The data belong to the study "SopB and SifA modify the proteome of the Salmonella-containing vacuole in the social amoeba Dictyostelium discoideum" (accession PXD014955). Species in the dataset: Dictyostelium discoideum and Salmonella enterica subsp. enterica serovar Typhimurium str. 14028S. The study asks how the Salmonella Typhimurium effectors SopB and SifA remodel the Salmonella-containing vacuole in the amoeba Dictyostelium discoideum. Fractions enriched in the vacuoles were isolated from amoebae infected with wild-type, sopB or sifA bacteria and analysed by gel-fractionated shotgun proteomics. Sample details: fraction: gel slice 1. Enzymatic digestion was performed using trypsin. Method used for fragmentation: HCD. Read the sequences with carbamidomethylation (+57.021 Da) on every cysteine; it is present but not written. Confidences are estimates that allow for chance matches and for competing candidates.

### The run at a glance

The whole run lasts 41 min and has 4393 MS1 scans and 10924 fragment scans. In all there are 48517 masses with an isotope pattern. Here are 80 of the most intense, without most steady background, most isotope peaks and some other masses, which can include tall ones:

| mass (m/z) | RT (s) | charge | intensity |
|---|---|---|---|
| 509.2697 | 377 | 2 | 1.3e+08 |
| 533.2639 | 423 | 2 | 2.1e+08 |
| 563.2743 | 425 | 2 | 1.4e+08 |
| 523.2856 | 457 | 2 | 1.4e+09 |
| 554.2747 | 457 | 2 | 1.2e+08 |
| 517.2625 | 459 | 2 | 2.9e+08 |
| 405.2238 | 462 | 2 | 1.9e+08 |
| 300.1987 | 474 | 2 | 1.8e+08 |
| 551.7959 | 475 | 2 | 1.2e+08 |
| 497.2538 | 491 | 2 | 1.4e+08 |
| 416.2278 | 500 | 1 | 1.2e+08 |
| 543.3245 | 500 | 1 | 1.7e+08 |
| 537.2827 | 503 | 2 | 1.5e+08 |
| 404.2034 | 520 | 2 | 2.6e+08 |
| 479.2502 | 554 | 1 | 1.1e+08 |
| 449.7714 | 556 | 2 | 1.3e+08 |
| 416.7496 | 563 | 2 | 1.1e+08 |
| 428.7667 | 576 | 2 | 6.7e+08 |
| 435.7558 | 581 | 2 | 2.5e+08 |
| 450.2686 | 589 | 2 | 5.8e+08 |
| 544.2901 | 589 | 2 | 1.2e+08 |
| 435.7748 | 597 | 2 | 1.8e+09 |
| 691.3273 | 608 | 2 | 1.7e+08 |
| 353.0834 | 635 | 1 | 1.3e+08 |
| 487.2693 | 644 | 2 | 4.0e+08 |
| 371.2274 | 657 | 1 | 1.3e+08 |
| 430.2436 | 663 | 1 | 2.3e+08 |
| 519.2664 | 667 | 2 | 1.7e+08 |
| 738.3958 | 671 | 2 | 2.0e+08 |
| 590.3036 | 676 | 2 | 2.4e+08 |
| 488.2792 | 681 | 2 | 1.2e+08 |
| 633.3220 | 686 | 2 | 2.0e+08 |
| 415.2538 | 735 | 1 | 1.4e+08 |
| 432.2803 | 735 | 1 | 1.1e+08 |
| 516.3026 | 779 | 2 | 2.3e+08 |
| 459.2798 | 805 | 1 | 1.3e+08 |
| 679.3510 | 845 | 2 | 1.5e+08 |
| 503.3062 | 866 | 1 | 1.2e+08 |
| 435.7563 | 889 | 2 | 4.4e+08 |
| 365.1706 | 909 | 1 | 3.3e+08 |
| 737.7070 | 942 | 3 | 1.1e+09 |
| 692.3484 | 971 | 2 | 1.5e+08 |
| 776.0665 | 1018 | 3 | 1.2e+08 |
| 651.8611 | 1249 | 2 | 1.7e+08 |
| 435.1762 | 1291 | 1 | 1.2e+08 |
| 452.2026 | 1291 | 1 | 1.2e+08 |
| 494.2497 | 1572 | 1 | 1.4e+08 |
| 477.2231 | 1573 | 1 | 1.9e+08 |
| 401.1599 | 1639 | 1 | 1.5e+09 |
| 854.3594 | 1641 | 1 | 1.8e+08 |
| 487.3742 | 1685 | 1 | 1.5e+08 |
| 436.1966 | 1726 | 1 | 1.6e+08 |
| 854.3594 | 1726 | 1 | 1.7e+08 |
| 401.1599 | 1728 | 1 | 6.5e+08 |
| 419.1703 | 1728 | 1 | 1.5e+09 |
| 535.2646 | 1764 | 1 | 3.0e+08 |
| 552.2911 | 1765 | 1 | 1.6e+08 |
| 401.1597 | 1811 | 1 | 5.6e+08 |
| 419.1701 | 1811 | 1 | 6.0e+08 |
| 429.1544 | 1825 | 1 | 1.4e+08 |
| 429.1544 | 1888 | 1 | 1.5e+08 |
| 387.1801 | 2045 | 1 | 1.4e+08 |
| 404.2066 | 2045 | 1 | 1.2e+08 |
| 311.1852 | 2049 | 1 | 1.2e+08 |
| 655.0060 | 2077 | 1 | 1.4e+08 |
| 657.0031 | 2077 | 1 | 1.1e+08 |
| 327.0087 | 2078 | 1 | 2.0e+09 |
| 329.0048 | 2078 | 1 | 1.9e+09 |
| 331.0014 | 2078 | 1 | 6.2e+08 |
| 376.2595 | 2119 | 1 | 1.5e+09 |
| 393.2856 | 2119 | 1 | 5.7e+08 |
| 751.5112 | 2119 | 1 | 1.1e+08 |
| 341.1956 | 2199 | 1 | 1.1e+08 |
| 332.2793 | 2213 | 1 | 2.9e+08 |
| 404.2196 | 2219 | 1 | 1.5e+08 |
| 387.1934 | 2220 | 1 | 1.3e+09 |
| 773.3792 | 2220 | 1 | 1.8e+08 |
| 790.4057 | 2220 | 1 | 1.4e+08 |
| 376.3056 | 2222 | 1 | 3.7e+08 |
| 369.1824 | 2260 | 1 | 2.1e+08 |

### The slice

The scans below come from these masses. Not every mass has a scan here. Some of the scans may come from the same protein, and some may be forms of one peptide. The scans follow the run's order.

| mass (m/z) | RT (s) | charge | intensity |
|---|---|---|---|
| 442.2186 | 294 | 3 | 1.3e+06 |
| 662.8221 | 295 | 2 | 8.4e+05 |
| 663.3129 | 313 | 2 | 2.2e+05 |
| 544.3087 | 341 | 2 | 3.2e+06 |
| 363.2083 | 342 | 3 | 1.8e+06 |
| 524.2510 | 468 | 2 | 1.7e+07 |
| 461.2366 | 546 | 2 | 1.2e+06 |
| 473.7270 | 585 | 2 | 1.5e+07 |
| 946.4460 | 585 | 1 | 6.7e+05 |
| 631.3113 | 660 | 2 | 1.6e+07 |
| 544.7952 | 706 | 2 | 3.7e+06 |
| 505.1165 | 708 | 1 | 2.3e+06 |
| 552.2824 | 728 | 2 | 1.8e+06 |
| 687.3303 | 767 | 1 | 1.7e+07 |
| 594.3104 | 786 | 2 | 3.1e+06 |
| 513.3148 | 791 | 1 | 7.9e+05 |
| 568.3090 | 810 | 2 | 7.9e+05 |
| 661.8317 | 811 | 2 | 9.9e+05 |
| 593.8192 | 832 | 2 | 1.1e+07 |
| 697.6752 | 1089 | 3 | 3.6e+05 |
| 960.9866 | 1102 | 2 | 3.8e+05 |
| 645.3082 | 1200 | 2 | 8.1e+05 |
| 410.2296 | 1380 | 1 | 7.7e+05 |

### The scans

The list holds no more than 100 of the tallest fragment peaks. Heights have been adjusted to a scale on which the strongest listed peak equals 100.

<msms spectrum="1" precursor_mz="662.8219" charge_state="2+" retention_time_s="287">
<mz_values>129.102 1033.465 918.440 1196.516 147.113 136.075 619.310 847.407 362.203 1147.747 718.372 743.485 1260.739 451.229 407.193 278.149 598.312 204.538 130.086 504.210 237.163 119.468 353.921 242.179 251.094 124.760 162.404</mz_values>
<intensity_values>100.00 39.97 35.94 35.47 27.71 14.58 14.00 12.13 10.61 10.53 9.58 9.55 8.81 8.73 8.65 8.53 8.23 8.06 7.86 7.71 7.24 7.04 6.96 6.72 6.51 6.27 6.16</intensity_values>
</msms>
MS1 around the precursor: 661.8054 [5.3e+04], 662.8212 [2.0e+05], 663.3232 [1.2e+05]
Annotated peaks: 129.102 (y1-H2O) | 1033.465 (y9) | 918.440 (y8) | 147.113 (y1) | 136.075 (immonium Y) | 619.310 (y5) | 847.407 (y7) | 362.203 (y3) | 718.372 (y6) | 407.193 (b3) | 130.086 (y1-NH3)
Peptide call: KYDAEVEQNTK
Conf.: very strong, 99%

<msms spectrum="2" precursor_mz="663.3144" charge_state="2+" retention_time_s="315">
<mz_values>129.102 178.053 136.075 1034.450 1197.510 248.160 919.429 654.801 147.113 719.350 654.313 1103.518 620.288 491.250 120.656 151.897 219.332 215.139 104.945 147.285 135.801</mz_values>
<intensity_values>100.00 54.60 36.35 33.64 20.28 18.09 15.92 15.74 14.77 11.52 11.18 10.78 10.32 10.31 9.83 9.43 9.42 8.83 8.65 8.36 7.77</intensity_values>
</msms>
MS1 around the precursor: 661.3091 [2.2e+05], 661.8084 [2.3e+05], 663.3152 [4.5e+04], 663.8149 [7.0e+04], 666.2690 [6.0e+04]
Against scan 1, the neutral mass is about 0.98 Da heavier. The peaks in common include that scan's y1. Shifted by that mass: that scan's y5 to 620.288, y6 to 719.350, y8 to 919.429, y9 to 1034.450.
Annotated peaks: 129.102 (y1-H2O) | 136.075 (immonium Y) | 1034.450 (y9) | 1197.510 (y10) | 248.160 (y2) | 919.429 (y8) | 654.801 (prec-NH3 2+) | 147.113 (y1) | 719.350 (y6) | 654.313 (prec-H2O 2+) | 620.288 (y5) | 491.250 (y4)
Peptide call: KYDAEVEQ[+0.9840]NTK
Conf.: weak, 55%
Not ruled out: KYDAEVEQN[+0.9840]TK, weak, 45%
The doubt is over which residue is modified.

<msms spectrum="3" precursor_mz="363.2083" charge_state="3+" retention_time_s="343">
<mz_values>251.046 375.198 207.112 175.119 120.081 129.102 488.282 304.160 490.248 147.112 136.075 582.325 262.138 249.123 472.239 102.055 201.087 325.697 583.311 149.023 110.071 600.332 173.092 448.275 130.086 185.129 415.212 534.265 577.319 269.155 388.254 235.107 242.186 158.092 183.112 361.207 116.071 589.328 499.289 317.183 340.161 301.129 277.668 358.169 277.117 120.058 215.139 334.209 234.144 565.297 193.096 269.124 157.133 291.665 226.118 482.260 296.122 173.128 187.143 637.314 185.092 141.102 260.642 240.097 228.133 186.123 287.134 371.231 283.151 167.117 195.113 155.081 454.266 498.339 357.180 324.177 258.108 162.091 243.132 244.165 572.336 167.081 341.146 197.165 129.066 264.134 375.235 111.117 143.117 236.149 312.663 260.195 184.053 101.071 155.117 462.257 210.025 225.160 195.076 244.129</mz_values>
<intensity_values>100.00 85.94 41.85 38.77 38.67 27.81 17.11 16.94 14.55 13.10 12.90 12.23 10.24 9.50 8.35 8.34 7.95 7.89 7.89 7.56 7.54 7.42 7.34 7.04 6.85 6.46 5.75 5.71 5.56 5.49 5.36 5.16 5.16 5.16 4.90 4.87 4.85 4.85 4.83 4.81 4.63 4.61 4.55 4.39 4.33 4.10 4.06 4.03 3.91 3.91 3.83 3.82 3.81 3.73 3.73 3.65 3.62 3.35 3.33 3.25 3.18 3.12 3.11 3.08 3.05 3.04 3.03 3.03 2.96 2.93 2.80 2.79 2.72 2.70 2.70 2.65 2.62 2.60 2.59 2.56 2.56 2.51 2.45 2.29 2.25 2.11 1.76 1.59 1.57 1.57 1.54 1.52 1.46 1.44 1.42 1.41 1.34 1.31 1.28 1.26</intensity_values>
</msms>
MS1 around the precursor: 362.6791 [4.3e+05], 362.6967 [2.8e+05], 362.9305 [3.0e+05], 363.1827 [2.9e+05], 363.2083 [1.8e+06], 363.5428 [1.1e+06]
Annotated peaks: 375.198 (y3) | 175.119 (y1) | 488.282 (y4) | 304.160 (y2) | 582.325 (b5-H2O) | 472.239 (int(LEQT)) | 102.055 (immonium E) | 583.311 (b5-NH3) | 600.332 (b5) | 242.186 (b2) | 158.092 (y1-NH3) | 589.328 (y5) | 499.289 (b4) | 358.169 (y3-NH3) | 291.665 (b5-H2O 2+) | 482.260 (b4-NH3) | 287.134 (y2-NH3) | 371.231 (b3) | 572.336 (a5) | 101.071 (immonium Q) | 225.160 (b2-NH3)
Peptide call: KLEQTLAER
Conf.: very strong, 99%

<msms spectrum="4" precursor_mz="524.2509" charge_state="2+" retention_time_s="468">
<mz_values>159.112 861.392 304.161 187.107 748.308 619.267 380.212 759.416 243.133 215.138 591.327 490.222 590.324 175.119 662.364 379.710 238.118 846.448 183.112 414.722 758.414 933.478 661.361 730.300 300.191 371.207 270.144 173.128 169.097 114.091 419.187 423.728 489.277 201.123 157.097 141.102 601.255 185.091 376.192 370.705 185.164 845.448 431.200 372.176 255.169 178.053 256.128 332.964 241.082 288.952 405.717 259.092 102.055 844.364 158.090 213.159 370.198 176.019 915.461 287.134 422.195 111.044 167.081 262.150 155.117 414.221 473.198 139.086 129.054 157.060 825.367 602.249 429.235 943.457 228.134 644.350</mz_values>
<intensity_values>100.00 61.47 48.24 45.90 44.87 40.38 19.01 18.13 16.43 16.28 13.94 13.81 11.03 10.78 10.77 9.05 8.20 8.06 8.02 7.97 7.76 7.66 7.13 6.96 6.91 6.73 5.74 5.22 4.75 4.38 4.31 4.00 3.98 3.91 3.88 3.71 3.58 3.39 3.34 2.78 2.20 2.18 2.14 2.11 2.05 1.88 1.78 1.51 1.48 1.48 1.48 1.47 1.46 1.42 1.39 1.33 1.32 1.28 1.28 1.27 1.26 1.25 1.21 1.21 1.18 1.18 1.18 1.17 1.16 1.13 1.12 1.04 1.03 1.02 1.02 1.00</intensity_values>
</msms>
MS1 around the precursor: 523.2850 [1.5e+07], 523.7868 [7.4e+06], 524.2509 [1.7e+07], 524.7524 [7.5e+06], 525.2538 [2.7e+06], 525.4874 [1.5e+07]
Annotated peaks: 159.112 (a2) | 861.392 (y7) | 304.161 (y2) | 187.107 (b2) | 748.308 (y6) | 619.267 (y5) | 243.133 (int(LE)) | 215.138 (int(LE-CO)) | 490.222 (y4) | 175.119 (y1) | 730.300 (y6-H2O) | 300.191 (b3) | 169.097 (b2-H2O) | 419.187 (y3) | 601.255 (y5-H2O) | 185.164 (int(VL-CO)) | 431.200 (y7 2+) | 372.176 (int(LEE)) | 241.082 (int(EE-H2O)) | 259.092 (int(EE)) | 102.055 (immonium E) | 844.364 (y7-NH3) | 158.090 (y1-NH3) | 213.159 (int(VL)) | 287.134 (y2-NH3) | 422.195 (y7-H2O 2+) | 473.198 (y4-NH3) | 429.235 (b4)
Peptide call: SVLEEADER
Conf.: very strong, 99%
Probable co-eluting peptide: LSSPATLNSR (2+), giving 201.123 (b2) | 262.150 (y2) | 376.192 (y3) | 489.277 (y4) | 590.324 (y5) | 661.361 (y6) | 758.414 (y7) | 845.448 (y8)

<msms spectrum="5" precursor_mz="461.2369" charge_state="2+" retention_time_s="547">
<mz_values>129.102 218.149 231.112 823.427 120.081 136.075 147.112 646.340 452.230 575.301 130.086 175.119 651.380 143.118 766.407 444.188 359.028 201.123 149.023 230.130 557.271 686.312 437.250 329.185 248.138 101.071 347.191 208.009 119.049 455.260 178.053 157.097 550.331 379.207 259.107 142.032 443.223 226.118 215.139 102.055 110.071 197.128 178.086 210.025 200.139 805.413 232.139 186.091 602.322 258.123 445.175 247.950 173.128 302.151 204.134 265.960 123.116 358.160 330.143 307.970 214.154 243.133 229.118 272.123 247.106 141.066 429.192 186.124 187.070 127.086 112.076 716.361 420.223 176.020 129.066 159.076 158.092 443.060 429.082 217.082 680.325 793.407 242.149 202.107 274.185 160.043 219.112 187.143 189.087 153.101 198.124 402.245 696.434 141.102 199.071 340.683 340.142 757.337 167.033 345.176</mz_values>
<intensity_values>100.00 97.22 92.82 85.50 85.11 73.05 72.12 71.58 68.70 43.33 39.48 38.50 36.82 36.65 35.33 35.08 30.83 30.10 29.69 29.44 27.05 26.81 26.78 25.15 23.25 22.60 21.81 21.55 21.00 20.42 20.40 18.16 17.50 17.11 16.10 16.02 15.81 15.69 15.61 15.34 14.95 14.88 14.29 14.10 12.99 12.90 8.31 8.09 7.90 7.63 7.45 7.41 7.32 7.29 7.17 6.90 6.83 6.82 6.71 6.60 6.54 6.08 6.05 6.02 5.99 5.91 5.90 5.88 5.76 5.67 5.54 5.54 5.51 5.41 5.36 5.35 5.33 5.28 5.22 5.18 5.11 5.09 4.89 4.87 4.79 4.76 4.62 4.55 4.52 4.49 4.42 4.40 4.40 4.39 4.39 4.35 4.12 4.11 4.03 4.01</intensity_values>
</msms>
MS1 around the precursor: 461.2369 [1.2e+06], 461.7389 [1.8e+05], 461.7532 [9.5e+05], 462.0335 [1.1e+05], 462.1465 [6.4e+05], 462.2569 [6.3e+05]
Annotated peaks: 129.102 (y1-H2O) | 218.149 (y2) | 120.081 (immonium F) | 147.112 (y1) | 646.340 (y6) | 452.230 (prec-H2O 2+) | 575.301 (y5) | 130.086 (y1-NH3) | 444.188 (b4-H2O) | 201.123 (y2-NH3) | 557.271 (b5-H2O) | 686.312 (b6-H2O) | 329.185 (y3-H2O) | 248.138 (a2) | 101.071 (a1) | 347.191 (y3) | 259.107 (b2-NH3) | 102.055 (immonium E) | 200.139 (y2-H2O) | 258.123 (b2-H2O) | 445.175 (b4-NH3) | 358.160 (int(DLE)) | 330.143 (b3-NH3) | 793.407 (y7)
Peptide call: QFADLEAK
Conf.: very strong, 99%
Probable co-eluting peptide: VGDTLYVR (2+), giving 157.097 (b2) | 175.119 (y1) | 272.123 (b3) | 274.185 (y2) | 437.250 (y3) | 550.331 (y4) | 651.380 (y5) | 766.407 (y6) | 823.427 (y7)

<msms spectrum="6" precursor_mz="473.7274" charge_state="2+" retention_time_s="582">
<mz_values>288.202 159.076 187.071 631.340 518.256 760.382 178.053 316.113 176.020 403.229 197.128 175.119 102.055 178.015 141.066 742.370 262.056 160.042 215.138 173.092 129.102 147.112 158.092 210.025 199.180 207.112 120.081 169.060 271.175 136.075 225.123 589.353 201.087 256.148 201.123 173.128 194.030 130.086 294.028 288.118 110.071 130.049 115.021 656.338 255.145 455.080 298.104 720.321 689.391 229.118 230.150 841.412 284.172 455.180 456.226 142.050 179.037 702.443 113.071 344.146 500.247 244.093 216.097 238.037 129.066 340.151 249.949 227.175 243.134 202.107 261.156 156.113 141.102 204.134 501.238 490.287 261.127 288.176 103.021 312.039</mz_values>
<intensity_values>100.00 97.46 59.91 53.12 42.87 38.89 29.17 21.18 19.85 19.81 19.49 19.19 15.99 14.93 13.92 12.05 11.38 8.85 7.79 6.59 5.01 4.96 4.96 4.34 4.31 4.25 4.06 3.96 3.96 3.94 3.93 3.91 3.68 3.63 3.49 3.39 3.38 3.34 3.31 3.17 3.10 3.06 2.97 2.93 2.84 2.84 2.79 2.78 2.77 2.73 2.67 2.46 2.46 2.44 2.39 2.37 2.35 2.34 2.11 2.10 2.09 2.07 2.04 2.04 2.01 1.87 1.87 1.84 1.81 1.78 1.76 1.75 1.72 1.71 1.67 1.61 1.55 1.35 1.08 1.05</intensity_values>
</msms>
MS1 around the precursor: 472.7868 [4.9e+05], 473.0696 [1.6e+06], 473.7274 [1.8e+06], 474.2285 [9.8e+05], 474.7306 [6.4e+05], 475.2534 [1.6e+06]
Annotated peaks: 288.202 (y2) | 159.076 (a2) | 187.071 (b2) | 631.340 (y5) | 518.256 (y4) | 760.382 (y6) | 316.113 (b3) | 403.229 (y3) | 175.119 (y1) | 102.055 (immonium E) | 742.370 (y6-H2O) | 215.138 (int(EI-CO)) | 173.092 (int(AE-CO)) | 158.092 (y1-NH3) | 169.060 (b2-H2O) | 271.175 (y2-NH3) | 225.123 (int(EI-H2O)) | 201.087 (int(AE)) | 201.123 (int(ID-CO)) | 288.118 (a3) | 298.104 (b3-H2O) | 229.118 (int(ID)) | 344.146 (int(IDD)) | 500.247 (y4-H2O) | 243.134 (int(EI))
Peptide call: DAEIDDLR
Conf.: very strong, 99%

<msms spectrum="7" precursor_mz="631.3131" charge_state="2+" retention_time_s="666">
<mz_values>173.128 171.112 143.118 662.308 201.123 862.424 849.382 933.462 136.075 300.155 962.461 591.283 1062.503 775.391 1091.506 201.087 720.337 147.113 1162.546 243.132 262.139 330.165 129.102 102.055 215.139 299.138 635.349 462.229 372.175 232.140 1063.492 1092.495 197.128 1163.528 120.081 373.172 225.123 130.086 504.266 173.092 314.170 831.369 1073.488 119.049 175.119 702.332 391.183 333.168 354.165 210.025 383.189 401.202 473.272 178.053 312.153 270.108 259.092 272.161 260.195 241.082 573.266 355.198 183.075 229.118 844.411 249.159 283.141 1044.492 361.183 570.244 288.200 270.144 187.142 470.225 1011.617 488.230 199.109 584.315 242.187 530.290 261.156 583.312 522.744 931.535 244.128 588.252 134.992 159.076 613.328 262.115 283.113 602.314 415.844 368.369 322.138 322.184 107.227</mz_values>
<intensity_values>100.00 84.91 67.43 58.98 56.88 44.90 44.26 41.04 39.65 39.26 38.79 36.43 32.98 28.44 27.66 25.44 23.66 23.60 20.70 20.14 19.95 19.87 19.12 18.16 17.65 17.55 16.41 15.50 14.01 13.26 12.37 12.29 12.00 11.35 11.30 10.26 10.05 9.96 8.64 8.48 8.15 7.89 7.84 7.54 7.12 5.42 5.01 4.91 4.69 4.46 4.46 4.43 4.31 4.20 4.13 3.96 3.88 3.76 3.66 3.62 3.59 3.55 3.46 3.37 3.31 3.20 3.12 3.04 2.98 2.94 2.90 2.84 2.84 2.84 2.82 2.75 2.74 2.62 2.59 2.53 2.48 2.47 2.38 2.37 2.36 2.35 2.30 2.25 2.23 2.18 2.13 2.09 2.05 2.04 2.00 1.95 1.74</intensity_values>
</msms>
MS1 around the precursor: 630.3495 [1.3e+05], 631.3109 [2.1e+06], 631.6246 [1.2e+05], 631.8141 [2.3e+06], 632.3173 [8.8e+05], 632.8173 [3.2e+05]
Annotated peaks: 171.112 (b2) | 143.118 (a2) | 849.382 (y7) | 300.155 (b3) | 962.461 (y8) | 1091.506 (y9) | 720.337 (y6) | 147.113 (y1) | 1162.546 (y10) | 262.139 (y2) | 330.165 (int(ESL)) | 129.102 (y1-H2O) | 102.055 (immonium E) | 372.175 (int(ELE)) | 373.172 (y3-H2O) | 130.086 (y1-NH3) | 504.266 (y4) | 314.170 (int(AEL)) | 831.369 (y7-H2O) | 1073.488 (y9-H2O) | 702.332 (y6-H2O) | 391.183 (y3) | 354.165 (int(ELE-H2O)) | 312.153 (int(ESL-H2O)) | 272.161 (a3) | 573.266 (y10-NH3 2+) | 244.128 (y2-H2O)
Peptide call: VAELEESLEDK
Conf.: very strong, 99%

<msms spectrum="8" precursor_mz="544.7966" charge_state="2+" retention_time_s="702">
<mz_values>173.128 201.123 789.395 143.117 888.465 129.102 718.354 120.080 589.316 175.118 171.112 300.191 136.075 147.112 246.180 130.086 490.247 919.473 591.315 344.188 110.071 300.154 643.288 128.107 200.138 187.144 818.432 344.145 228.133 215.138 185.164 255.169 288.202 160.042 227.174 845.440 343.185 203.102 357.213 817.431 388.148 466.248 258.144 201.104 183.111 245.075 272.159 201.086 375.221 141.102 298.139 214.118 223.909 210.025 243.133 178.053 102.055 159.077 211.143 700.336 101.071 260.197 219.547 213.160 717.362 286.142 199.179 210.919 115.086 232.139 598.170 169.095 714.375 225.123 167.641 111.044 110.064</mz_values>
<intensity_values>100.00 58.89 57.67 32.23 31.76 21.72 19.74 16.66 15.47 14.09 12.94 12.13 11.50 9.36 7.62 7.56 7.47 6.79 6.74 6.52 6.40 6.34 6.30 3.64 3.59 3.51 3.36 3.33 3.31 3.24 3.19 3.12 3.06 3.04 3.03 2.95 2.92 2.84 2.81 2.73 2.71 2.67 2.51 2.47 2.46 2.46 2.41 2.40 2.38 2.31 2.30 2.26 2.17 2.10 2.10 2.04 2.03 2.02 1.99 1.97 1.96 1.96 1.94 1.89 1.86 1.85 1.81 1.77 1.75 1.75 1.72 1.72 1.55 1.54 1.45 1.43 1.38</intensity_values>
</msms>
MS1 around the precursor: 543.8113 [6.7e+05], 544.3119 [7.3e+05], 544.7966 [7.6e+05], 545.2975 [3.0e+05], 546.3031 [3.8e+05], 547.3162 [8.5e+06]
Annotated peaks: 173.128 (a2) | 201.123 (b2) | 789.395 (y7) | 143.117 (int(VA-CO)) | 888.465 (y8) | 129.102 (y1-H2O) | 718.354 (y6) | 589.316 (y5) | 171.112 (int(VA)) | 300.191 (b3) | 147.112 (y1) | 246.180 (y2) | 130.086 (y1-NH3) | 490.247 (y4) | 300.154 (int(VAE)) | 344.145 (int(EVD)) | 185.164 (int(LV-CO)) | 357.213 (y3-H2O) | 183.111 (b2-H2O) | 245.075 (int(DE)) | 201.086 (int(AE)) | 375.221 (y3) | 102.055 (immonium E) | 213.160 (int(LV))
Peptide call: SLVAEVDEVK
Conf.: very strong, 99%

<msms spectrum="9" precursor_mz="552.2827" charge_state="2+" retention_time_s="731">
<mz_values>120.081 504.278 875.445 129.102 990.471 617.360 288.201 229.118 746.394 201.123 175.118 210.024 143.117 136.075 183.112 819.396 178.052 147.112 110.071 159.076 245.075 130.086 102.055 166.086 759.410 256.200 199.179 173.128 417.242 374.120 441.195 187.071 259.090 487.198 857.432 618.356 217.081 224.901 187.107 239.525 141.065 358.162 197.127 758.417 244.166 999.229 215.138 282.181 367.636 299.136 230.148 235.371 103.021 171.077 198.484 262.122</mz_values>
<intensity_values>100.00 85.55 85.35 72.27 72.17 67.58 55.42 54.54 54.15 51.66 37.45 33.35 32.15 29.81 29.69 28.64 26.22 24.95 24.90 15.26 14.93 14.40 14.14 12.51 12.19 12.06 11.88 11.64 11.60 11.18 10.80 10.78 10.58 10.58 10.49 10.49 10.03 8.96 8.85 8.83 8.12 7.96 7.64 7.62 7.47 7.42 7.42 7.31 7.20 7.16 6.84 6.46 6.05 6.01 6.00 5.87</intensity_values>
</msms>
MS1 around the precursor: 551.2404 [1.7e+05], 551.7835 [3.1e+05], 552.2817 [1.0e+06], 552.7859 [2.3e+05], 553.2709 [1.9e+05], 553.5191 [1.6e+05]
Annotated peaks: 504.278 (y4) | 875.445 (y7) | 990.471 (y8) | 617.360 (y5) | 288.201 (y2) | 229.118 (b2) | 746.394 (y6) | 201.123 (a2) | 175.118 (y1) | 245.075 (int(N[+0.9840]E)) | 102.055 (immonium E) | 417.242 (y3) | 374.120 (int(N[+0.9840]EE)) | 259.090 (int(EE)) | 487.198 (b4) | 857.432 (y7-H2O) | 217.081 (int(SE)) | 358.162 (b3)
Peptide call: LN[+0.9840]EELSELR
Conf.: very strong, 99%

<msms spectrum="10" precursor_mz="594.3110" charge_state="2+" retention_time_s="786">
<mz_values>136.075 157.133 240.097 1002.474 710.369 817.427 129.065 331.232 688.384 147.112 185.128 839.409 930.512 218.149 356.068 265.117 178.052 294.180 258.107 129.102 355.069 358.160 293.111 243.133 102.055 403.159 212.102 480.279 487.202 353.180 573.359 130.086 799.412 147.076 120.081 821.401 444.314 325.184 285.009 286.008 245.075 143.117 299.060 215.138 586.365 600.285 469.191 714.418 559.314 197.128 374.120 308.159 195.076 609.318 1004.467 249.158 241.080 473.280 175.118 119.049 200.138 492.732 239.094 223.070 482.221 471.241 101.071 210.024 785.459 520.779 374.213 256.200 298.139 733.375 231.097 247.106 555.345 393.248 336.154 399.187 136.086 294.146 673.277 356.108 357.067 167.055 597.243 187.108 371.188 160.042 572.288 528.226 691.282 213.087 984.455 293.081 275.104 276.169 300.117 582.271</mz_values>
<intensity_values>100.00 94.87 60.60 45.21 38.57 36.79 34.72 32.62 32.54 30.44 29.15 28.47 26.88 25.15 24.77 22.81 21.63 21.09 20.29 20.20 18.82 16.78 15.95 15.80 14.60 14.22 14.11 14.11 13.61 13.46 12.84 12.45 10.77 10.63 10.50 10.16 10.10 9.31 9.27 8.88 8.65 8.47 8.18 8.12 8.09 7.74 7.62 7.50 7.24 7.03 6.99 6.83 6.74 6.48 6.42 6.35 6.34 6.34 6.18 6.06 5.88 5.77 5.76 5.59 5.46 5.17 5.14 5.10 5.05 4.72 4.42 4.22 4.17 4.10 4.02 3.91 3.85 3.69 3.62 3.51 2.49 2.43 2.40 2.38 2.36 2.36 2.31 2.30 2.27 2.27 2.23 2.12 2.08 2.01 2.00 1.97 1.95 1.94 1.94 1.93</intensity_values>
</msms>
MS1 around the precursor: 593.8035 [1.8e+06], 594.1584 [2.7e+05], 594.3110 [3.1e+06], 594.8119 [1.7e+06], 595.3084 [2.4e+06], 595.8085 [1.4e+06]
Annotated peaks: 240.097 (b2-H2O) | 817.427 (y7) | 331.232 (y3) | 688.384 (y6) | 147.112 (y1) | 930.512 (y8) | 218.149 (y2) | 258.107 (b2) | 129.102 (y1-H2O) | 358.160 (int(LED)) | 102.055 (a1) | 487.202 (int(LEDE)) | 353.180 (b3-H2O) | 573.359 (y5) | 130.086 (y1-NH3) | 799.412 (y7-H2O) | 444.314 (y4) | 374.120 (int(EDE)) | 241.080 (b2-NH3) | 200.138 (y2-H2O) | 482.221 (b4-H2O) | 471.241 (int(DEIL)) | 101.071 (immonium Q) | 520.779 (y9-H2O 2+) | 555.345 (y5-H2O) | 356.108 (int(EDE-H2O)) | 597.243 (b5-H2O) | 371.188 (b3)
Peptide call: EQLEDEILAK
Conf.: very strong, 99%

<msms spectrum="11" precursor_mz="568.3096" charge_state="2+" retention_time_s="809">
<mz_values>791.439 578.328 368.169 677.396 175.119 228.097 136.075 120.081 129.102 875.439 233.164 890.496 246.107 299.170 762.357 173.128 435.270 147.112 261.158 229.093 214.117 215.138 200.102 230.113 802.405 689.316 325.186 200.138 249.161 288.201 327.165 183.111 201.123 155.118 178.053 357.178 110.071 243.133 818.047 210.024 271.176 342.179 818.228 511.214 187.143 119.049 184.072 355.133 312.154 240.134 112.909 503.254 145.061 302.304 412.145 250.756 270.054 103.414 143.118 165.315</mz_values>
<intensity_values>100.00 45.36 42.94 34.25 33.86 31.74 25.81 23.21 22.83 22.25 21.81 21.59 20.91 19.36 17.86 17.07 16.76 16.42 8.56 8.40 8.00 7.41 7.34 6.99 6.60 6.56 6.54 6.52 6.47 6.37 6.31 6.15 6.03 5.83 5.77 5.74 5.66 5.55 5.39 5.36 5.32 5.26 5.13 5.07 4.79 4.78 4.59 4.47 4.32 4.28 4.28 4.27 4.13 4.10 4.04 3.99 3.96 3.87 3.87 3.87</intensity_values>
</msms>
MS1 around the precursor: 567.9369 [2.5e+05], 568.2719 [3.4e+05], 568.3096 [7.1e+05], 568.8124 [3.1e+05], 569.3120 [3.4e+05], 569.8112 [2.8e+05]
Annotated peaks: 791.439 (y6) | 578.328 (y4) | 677.396 (y5) | 175.119 (y1) | 228.097 (b3-H2O) | 120.081 (immonium F) | 233.164 (int(FI-CO)) | 890.496 (y7) | 246.107 (b3) | 173.128 (int(TV-CO)) | 435.270 (y3) | 261.158 (int(FI)) | 214.117 (int(VN)) | 215.138 (int(VE[+14.0157]-CO)) | 288.201 (y2) | 327.165 (b4-H2O) | 183.111 (int(TV-H2O)) | 201.123 (int(TV)) | 357.178 (int(NVE[+14.0157])) | 243.133 (int(VE[+14.0157])) | 271.176 (y2-NH3) | 145.061 (b2)
Peptide call: SGTVNVE[+14.0157]FIR
Conf.: strong, 90%

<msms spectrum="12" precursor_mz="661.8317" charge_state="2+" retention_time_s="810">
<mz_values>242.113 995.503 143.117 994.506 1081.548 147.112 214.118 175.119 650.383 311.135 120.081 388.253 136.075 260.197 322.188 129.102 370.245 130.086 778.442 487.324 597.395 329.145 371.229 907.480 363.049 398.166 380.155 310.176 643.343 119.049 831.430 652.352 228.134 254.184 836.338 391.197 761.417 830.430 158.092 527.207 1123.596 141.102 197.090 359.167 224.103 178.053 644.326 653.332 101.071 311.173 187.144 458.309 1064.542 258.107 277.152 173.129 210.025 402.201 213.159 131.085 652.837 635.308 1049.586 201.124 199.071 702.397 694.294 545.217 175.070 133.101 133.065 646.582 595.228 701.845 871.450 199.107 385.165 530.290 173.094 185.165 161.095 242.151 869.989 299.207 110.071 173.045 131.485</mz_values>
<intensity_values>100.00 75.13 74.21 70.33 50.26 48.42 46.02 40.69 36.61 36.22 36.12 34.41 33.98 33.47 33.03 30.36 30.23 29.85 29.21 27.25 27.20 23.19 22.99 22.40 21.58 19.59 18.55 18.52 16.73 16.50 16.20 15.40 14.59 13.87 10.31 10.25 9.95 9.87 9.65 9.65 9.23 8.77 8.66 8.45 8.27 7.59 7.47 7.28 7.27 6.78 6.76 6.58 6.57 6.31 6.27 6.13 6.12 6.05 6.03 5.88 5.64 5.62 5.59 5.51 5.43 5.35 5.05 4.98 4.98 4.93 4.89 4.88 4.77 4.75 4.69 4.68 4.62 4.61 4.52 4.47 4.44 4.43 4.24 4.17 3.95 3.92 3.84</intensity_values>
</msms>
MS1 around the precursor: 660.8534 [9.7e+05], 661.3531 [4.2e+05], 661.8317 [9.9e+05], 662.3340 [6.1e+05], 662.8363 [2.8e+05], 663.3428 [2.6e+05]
Annotated peaks: 242.113 (b2) | 995.503 (y8 13C) | 994.506 (y8) | 1081.548 (y9) | 147.112 (y1) | 214.118 (a2) | 650.383 (y5) | 311.135 (b3-H2O) | 388.253 (y3) | 136.075 (immonium Y) | 260.197 (y2) | 129.102 (y1-H2O) | 370.245 (y3-H2O) | 130.086 (y1-NH3) | 778.442 (y6) | 487.324 (y4) | 329.145 (b3) | 371.229 (y3-NH3) | 907.480 (y7) | 398.166 (b4-H2O) | 228.134 (int(VQ)) | 836.338 (b7) | 391.197 (int(QYV)) | 761.417 (y6-NH3) | 527.207 (b5-H2O) | 224.103 (b2-H2O) | 101.071 (immonium Q) | 258.107 (int(EQ)) | 545.217 (b5) | 175.070 (int(SS))
Peptide call: [+27.9949]-NVSSEQYVQIK
Conf.: strong, 90%

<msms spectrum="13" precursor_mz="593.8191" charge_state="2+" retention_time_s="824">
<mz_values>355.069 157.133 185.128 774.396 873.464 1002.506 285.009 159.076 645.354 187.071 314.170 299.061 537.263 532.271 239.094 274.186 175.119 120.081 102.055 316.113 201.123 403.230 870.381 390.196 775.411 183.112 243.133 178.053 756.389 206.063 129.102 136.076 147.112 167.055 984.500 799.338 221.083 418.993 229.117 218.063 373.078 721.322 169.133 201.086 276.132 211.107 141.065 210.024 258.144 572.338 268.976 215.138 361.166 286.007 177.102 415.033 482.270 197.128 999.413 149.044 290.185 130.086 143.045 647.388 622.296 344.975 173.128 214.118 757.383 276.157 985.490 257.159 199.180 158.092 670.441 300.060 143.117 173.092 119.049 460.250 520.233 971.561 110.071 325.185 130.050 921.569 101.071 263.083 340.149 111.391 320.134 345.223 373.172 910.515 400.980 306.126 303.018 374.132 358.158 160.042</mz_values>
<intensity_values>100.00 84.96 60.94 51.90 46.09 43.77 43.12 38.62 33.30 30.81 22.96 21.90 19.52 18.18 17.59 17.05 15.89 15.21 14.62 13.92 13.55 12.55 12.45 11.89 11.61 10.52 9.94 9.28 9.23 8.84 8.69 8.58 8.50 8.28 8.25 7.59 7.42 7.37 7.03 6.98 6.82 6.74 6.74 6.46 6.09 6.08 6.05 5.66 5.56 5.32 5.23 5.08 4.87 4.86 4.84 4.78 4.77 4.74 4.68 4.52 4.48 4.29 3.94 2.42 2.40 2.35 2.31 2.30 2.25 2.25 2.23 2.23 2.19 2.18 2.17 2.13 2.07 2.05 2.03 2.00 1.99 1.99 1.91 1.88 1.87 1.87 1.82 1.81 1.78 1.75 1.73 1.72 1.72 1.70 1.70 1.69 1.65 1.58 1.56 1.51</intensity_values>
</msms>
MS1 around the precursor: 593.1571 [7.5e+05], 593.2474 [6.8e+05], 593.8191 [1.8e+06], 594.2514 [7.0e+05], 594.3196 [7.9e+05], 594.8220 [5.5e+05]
Annotated peaks: 157.133 (a2) | 185.128 (b2) | 774.396 (y6) | 873.464 (y7) | 1002.506 (y8) | 645.354 (y5) | 314.170 (b3) | 532.271 (y4) | 274.186 (y2) | 175.119 (y1) | 102.055 (immonium E) | 403.230 (y3) | 756.389 (y6-H2O) | 984.500 (y8-H2O) | 257.159 (y2-NH3) | 158.092 (y1-NH3) | 340.149 (int(EVE-H2O)) | 358.158 (int(EVE))
Peptide call: ALEVELEEVR
Conf.: very strong, 99%

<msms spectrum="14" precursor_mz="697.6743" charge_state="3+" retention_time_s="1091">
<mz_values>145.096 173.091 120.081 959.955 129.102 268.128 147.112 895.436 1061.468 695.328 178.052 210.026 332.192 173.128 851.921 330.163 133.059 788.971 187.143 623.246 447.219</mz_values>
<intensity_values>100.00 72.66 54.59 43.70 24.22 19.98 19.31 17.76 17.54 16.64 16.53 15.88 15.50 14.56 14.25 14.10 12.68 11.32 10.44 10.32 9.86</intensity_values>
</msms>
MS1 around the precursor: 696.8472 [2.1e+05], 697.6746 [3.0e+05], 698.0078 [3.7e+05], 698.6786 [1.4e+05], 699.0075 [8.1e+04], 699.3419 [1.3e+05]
Annotated peaks: 145.096 (a2) | 173.091 (b2) | 959.955 (y18 2+) | 129.102 (y1-H2O) | 147.112 (y1) | 895.436 (y17 2+) | 1061.468 (y10) | 332.192 (y3) | 851.921 (y16 2+) | 330.163 (int(LES)) | 447.219 (y4)
Peptide call: TAESALESLKDEIDAAN[+0.9840]NAK
Conf.: moderate, 80%
Not ruled out: TAESALESLKDEIDAANN[+0.9840]AK, very weak, 5%
The doubt is over which residue is modified.

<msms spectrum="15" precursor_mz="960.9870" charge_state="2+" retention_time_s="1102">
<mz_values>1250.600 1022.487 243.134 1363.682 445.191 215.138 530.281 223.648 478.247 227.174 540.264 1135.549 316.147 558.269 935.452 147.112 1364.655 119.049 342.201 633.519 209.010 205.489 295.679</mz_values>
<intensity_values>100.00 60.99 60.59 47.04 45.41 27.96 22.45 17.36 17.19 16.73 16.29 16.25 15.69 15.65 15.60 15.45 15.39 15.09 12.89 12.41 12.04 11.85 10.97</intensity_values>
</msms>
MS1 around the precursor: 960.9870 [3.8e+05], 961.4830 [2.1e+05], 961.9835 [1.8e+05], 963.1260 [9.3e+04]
Annotated peaks: 1250.600 (y11) | 1022.487 (y9) | 243.134 (b2) | 1363.682 (y12) | 445.191 (b4) | 215.138 (a2) | 530.281 (a5) | 478.247 (y4) | 227.174 (int(II)) | 540.264 (b5-H2O) | 316.147 (int(SDI)) | 558.269 (b5) | 935.452 (y8) | 147.112 (y1) | 342.201 (int(DII))
Peptide call: LESDIIDLSTQLDTETK
Conf.: very strong, 99%

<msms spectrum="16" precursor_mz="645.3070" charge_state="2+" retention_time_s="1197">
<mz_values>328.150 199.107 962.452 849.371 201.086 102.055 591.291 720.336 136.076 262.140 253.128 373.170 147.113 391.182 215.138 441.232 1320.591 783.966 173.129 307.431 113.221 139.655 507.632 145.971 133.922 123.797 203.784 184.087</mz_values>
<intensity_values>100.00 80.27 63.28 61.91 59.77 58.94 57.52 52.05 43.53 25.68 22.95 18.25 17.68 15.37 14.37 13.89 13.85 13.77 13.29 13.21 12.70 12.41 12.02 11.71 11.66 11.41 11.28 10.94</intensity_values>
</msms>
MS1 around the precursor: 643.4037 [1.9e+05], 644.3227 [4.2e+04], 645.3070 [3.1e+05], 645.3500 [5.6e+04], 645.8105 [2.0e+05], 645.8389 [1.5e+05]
Compared with scan 7, the neutral mass is about 27.99 Da heavier. Shared peaks include scan 7's y1, y2, y3, y6, y7 and y8. Moved by the same mass: that scan's b2 to 199.107, b3 to 328.150.
Annotated peaks: 328.150 (b3) | 199.107 (b2) | 962.452 (y8) | 849.371 (y7) | 201.086 (int(AE)) | 102.055 (immonium E) | 591.291 (y5) | 720.336 (y6) | 262.140 (y2) | 373.170 (y3-H2O) | 147.113 (y1) | 391.182 (y3) | 441.232 (b4)
Peptide call: [+27.9949]-VAELEESLEDK
Conf.: strong, 90%

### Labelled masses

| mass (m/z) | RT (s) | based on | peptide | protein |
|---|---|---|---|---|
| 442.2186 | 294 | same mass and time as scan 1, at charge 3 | KYDAEVEQNTK | mhcA |
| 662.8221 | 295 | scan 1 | KYDAEVEQNTK | mhcA |
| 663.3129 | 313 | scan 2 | KYDAEVEQ[+0.9840]NTK (site uncertain) | mhcA |
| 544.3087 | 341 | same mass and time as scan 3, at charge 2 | KLEQTLAER | mhcA |
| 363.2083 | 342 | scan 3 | KLEQTLAER | mhcA |
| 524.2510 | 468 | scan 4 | SVLEEADER | mhcA |
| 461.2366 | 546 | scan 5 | QFADLEAK | mhcA |
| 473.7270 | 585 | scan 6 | DAEIDDLR | mhcA |
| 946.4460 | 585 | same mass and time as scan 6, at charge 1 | DAEIDDLR | mhcA |
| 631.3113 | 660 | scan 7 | VAELEESLEDK | mhcA |
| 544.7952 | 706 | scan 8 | SLVAEVDEVK | mhcA |
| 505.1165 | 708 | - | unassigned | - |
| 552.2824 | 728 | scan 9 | LN[+0.9840]EELSELR | mhcA |
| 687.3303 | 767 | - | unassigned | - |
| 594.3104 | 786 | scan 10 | EQLEDEILAK | mhcA |
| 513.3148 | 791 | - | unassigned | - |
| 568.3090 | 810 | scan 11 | SGTVNVE[+14.0157]FIR | mhcA |
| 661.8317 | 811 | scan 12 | [+27.9949]-NVSSEQYVQIK | mhcA |
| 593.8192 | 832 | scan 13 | ALEVELEEVR | mhcA |
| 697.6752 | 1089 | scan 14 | TAESALESLKDEIDAAN[+0.9840]NAK (site uncertain) | mhcA |
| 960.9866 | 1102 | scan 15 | LESDIIDLSTQLDTETK | mhcA |
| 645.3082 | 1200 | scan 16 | [+27.9949]-VAELEESLEDK | mhcA |
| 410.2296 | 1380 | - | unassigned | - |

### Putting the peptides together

- Scans 1, 2, 3, 4, 5, 6, 7, 8, 9, 10, 11, 12, 13, 14, 15 and 16: 14 peptides of Myosin-2 heavy chain (mhcA, P08799). These scans cover residues 1444-1454, 1456-1473, 1483-1502, 1516-1536, 1539-1546, 1569-1576, 1594-1610, 1621-1629, 1675-1694, 1703-1712 and 1742-1752 of its 2116 residues.